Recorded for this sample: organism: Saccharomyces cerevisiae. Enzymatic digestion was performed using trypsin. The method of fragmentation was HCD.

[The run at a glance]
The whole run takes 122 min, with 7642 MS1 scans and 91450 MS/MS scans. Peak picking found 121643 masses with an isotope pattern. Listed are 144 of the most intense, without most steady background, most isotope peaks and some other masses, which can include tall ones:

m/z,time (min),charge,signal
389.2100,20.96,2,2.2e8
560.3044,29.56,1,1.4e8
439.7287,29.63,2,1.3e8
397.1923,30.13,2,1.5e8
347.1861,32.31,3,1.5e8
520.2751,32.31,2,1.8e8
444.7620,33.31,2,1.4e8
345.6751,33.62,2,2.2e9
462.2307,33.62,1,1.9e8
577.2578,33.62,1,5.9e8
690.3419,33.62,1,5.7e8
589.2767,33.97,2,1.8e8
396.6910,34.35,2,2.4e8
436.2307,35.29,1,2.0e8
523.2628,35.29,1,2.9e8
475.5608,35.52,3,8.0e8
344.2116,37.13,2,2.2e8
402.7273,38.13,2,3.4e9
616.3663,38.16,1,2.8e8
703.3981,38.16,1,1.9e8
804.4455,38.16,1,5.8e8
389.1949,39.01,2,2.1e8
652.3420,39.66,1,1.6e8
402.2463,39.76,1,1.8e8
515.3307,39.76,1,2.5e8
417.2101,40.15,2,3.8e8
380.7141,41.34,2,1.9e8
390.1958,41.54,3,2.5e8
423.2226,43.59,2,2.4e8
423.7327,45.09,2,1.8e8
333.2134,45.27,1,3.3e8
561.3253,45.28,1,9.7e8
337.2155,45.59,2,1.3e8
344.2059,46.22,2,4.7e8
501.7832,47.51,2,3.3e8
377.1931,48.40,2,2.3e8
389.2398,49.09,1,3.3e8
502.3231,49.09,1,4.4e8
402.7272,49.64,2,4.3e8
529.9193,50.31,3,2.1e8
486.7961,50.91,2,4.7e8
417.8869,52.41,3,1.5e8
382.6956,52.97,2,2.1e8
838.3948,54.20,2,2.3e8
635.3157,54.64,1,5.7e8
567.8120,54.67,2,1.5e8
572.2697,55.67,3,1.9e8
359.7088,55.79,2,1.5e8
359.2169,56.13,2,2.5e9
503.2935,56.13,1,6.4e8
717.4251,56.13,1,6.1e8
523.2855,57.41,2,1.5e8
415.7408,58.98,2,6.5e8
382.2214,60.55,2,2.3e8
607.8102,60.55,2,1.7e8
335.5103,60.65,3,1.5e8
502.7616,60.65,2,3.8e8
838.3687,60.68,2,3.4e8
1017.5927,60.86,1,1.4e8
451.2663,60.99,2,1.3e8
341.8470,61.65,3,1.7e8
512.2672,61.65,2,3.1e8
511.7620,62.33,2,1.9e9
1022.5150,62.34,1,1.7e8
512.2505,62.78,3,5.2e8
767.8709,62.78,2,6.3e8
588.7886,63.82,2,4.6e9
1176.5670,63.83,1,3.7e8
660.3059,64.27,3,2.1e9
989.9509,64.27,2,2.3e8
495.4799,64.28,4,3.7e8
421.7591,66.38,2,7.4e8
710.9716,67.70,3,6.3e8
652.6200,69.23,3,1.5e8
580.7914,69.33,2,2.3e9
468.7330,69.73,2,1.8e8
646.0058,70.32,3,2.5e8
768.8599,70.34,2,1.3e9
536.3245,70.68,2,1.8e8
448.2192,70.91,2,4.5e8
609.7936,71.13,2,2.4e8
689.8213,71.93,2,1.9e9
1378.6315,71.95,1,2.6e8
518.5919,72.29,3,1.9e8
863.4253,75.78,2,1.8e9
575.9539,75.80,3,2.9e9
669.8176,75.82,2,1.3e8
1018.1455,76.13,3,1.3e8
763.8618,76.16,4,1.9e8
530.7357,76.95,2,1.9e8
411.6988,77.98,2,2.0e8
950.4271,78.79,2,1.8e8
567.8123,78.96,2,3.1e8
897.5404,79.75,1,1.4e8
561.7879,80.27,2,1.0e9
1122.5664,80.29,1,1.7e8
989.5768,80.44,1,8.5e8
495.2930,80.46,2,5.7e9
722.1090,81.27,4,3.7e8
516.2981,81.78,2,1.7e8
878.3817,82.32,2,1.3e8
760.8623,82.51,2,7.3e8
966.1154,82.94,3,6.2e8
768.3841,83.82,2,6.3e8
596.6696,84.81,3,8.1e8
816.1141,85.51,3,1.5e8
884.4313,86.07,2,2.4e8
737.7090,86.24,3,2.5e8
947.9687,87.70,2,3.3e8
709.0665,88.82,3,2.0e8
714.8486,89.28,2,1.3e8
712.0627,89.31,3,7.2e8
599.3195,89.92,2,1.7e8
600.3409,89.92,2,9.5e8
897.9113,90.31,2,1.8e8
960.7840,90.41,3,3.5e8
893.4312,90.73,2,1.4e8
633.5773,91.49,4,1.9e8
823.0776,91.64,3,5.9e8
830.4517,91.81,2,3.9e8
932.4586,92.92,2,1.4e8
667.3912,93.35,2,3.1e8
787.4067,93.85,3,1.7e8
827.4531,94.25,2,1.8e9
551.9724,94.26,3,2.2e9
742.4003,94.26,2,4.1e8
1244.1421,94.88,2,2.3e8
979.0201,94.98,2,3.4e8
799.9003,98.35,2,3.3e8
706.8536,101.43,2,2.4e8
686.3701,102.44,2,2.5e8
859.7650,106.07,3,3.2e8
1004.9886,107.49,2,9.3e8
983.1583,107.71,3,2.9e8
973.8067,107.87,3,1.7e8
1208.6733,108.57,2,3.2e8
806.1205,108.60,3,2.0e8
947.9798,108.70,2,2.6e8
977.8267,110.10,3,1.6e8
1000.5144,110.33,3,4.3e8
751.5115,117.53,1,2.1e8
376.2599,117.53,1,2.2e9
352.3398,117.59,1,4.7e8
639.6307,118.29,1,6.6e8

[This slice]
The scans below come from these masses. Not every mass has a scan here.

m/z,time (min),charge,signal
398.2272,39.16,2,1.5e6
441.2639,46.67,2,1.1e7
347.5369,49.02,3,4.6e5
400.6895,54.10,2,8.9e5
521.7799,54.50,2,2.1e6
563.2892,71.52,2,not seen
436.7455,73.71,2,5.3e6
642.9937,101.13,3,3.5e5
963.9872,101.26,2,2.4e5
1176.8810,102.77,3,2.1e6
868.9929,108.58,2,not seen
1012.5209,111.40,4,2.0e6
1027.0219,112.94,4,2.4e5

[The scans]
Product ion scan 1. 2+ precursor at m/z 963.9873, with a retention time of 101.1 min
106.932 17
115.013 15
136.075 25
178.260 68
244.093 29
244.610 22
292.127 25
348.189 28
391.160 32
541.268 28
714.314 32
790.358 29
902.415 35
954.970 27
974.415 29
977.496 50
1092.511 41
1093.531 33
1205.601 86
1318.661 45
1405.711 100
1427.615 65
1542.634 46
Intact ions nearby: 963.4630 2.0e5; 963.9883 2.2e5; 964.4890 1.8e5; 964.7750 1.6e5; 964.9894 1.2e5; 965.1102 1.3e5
Marked peaks: y12 = 1405.711 | y10 = 1205.601 | y8 = 977.496 | y11 = 1318.661 | y9 = 1092.511 | b4-H2O = 391.160 | b3-H2O = 244.093 | internal SFI = 348.189 | prec-H2O²⁺ = 954.970
Rank 1: SSSFISILDDETRDTLK - fairly high, 90%

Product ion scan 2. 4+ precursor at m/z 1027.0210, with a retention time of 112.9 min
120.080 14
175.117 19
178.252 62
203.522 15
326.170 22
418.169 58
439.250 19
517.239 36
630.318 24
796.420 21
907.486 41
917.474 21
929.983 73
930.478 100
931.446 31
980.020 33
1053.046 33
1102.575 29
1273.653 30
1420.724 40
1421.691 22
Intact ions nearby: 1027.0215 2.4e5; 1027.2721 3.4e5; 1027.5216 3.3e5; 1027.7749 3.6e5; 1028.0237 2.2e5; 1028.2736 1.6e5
Marked peaks: y17²⁺ 13C = 930.478 | y17²⁺ = 929.983 | b3 = 418.169 | y13 = 1420.724 | b4 = 517.239 | y19²⁺ = 1053.046 | y12 = 1273.653 | y20²⁺ = 1102.575 | b5 = 630.318 | internal PDI = 326.170 | y8 = 917.474 | b15²⁺ = 796.420 | y1 = 175.117 | Imm-F = 120.080
Rank 1: [+42.0106]-FNNVLLTADKFASAGYM[+15.9949]VFVPDILFGDAISSDKPIDR - low, 40%

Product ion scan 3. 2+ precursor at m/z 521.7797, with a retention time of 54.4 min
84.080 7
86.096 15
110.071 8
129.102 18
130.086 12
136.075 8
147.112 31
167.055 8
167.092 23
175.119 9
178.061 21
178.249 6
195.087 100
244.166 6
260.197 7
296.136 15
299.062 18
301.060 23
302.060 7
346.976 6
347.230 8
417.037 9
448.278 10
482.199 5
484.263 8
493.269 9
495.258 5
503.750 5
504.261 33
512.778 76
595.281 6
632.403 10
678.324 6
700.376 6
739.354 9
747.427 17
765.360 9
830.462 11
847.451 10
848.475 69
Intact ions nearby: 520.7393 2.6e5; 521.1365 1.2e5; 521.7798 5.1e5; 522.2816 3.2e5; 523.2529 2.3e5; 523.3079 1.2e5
Marked peaks: b2 = 195.087 | prec-H2O²⁺ = 512.778 | y8 = 848.475 | y1 = 147.112 | a2 = 167.092 | y1-H2O = 129.102 | y7 = 747.427 | b3 = 296.136 | Imm-L/I = 86.096 | y1-NH3 = 130.086 | y8-H2O = 830.462 | y4 = 448.278 | y6 = 632.403 | b8-H2O = 765.360 | y9²⁺ = 493.269 | y9-H2O²⁺ = 484.263 | Imm-H = 110.071 | y3 = 347.230 | y2 = 260.197 | Imm-K-NH3 = 84.080 | b6 = 595.281 | b7-H2O = 678.324 | b5 = 482.199
Rank 1: GHTDAITSLK - high, 99%

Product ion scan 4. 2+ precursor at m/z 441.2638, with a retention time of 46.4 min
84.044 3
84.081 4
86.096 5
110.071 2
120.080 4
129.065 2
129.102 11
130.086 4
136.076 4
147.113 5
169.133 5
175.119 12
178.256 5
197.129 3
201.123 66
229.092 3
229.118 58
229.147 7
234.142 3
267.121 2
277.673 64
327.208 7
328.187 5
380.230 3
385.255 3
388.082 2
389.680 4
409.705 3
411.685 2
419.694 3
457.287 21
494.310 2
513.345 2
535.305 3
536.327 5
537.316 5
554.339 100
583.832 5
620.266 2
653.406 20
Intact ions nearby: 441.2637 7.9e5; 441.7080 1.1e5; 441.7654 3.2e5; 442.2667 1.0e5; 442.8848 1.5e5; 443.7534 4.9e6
Marked peaks: y5 = 554.339 | a2 = 201.123 | y5²⁺ = 277.673 | b2 = 229.118 | y4 = 457.287 | y6 = 653.406 | y1 = 175.119 | y6²⁺ = 327.208 | y4²⁺ = 229.147 | b3 = 328.187 | Imm-L/I = 86.096 | y5-NH3 = 537.316 | internal VP-CO = 169.133 | Imm-K-NH3 = 84.081 | internal VP = 197.129 | internal PPGK = 380.230
Rank 1: DIVPPGKR - high, 98%

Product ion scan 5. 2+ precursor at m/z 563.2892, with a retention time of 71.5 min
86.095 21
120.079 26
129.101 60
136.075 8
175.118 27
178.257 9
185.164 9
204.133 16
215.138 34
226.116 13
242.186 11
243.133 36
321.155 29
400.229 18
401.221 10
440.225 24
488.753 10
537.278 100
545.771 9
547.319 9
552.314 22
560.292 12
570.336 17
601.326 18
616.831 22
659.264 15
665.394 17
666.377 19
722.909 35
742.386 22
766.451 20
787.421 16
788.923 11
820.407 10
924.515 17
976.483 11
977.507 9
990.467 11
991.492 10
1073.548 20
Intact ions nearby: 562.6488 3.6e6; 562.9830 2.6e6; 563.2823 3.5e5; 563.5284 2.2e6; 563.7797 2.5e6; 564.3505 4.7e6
Marked peaks: -
Rank 1: unidentified

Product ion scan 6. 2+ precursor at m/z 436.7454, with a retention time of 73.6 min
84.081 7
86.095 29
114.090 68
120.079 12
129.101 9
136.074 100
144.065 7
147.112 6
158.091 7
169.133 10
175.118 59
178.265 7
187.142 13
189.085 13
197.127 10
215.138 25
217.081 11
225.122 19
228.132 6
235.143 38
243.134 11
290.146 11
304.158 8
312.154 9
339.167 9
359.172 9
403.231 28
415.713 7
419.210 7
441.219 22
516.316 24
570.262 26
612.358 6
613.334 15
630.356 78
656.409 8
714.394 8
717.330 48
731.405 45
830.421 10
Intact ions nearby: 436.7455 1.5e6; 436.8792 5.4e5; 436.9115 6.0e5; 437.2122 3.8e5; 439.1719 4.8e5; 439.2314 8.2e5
Marked peaks: -
Rank 1: unassigned

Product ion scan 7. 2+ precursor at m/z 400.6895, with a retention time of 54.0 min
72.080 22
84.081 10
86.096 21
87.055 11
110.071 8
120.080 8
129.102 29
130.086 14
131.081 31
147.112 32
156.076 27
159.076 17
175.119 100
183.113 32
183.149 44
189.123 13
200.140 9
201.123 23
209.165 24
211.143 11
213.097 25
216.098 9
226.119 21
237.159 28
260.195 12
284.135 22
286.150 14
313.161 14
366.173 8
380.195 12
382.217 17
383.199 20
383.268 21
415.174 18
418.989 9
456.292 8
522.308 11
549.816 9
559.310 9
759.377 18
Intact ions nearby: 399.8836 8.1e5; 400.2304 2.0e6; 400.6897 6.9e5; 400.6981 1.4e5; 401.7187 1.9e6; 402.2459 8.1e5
Marked peaks: a2 = 131.081 | y1 = 156.076 | y2 = 213.097 | y3 = 284.135 | Imm-L/I = 86.096 | y4 = 415.174 | b2 = 159.076 | Imm-N = 87.055 | Imm-H = 110.071
Rank 1: SANLMAGH - high, 99%

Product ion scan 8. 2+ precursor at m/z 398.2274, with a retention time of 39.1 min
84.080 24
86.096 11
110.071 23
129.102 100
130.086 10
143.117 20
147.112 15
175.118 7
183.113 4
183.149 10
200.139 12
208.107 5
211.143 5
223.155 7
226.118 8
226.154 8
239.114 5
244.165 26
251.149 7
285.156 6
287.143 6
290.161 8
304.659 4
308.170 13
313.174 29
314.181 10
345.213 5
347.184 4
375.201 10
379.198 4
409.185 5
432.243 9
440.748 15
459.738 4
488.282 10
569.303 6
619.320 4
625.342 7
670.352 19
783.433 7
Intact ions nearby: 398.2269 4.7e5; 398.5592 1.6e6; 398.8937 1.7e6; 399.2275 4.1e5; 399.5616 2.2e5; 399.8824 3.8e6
Marked peaks: y1-H2O = 129.102 | y5²⁺ = 313.174 | Imm-K-NH3 = 84.080 | Imm-H = 110.071 | a2 = 143.117 | y1 = 147.112 | b3 = 308.170 | Imm-L/I = 86.096 | y3 = 375.201 | y1-NH3 = 130.086 | y4 = 488.282 | b3-H2O = 290.161 | y5 = 625.342 | y5-NH3²⁺ = 304.659
Rank 1: GIHINNK - fairly high, 95%

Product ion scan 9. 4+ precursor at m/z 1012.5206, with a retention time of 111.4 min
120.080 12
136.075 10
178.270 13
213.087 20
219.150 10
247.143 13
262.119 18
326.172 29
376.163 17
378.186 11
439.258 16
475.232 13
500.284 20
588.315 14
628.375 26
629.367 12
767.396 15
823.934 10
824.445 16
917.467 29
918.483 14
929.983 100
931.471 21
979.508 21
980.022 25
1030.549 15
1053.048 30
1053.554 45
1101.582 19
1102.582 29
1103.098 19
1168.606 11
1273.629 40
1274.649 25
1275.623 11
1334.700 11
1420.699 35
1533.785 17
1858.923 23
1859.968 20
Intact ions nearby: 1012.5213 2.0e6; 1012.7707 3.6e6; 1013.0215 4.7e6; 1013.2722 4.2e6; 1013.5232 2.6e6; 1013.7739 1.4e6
Marked peaks: y17²⁺ = 929.983 | y19²⁺ 13C = 1053.554 | y12 = 1273.629 | y13 = 1420.699 | y19²⁺ = 1053.048 | y8 = 917.467 | y20²⁺ = 1102.582 | internal PDI = 326.172 | y5 = 628.375 | y17 = 1858.923 | y18²⁺ = 979.508 | y4 = 500.284 | internal PD = 213.087 | y10 = 1101.582 | b2 = 262.119 | b3 = 376.163 | y14 = 1533.785 | y14²⁺ = 767.396 | y9 = 1030.549 | b5 = 588.315 | internal VF = 247.143 | b4 = 475.232 | Imm-F = 120.080 | internal MVF = 378.186 | b12 = 1334.700 | Imm-Y = 136.075 | internal VF-CO = 219.150 | y15²⁺ = 823.934
Rank 1: FNNVLLTADKFASAGYMVFVPDILFGDAISSDKPIDR - high, 99%

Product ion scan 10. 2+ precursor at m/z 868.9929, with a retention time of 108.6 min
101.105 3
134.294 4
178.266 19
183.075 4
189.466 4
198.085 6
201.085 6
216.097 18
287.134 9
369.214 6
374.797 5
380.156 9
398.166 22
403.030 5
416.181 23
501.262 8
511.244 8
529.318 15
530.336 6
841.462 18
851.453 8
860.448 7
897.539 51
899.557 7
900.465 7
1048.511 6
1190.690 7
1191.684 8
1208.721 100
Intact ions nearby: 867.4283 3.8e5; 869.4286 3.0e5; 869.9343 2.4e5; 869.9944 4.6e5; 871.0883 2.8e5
Marked peaks: y12 = 1208.721 | y9 = 897.539 | b4 = 416.181 | b4-H2O = 398.166 | internal SQ = 216.097 | internal ASQ = 287.134 | b5-H2O = 511.244 | y12-NH3 = 1191.684 | b2 = 201.085 | internal PALS = 369.214 | b2-H2O = 183.075
Rank 1: EASQIPTIPALSPLTAK - fairly high, 90%

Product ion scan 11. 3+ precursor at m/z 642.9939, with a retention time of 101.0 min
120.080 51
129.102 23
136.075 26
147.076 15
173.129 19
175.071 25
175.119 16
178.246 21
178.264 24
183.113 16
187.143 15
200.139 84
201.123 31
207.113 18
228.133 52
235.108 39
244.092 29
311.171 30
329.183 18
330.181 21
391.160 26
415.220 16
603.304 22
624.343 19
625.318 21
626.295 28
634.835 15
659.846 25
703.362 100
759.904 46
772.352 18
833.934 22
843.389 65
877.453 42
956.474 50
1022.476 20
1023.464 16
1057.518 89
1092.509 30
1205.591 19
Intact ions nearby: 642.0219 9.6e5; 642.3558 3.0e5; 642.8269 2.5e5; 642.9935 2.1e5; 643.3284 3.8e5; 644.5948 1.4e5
Marked peaks: y12²⁺ = 703.362 | Imm-F = 120.080 | y13²⁺ = 759.904 | y9 = 1092.509 | b3-H2O = 244.092 | b4-H2O = 391.160 | b2 = 175.071 | y11²⁺ = 659.846 | y1-H2O = 129.102 | y10²⁺ = 603.304 | y10 = 1205.591 | a2 = 147.076
Rank 1: SSSFISILDDETRDTLK - fairly high, 90%

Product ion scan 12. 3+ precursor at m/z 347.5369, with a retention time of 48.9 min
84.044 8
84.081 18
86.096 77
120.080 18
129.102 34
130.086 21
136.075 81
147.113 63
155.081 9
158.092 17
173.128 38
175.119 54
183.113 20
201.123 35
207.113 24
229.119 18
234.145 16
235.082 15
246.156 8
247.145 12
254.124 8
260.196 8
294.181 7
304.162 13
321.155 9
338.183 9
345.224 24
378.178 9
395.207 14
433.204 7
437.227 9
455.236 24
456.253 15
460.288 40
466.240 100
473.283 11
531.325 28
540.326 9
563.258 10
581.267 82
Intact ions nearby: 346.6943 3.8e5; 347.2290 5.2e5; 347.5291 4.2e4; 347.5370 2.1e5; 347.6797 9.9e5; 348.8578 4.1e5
Marked peaks: Imm-L/I = 86.096 | y1 = 175.119 | y3 = 345.224 | b4 = 455.236 | y1-NH3 = 158.092 | y4-NH3 = 456.253 | y4 = 473.283 | b4-H2O = 437.227 | y2 = 246.156 | Imm-Q-NH3 = 84.044 | b2-NH3 = 254.124
Rank 1: NRPSIQVAR - high, 99%

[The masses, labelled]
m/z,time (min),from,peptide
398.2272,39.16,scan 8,GIHINNK
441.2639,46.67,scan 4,DIVPPGKR
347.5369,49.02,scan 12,NRPSIQVAR
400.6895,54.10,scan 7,SANLMAGH
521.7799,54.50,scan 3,GHTDAITSLK
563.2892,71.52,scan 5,no label
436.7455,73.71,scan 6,no label
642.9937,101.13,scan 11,SSSFISILDDETRDTLK
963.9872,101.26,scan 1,SSSFISILDDETRDTLK
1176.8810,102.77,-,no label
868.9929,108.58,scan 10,EASQIPTIPALSPLTAK
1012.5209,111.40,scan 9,FNNVLLTADKFASAGYMVFVPDILFGDAISSDKPIDR
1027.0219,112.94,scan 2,[+42.0106]-FNNVLLTADKFASAGYM[+15.9949]VFVPDILFGDAISSDKPIDR (only a guess)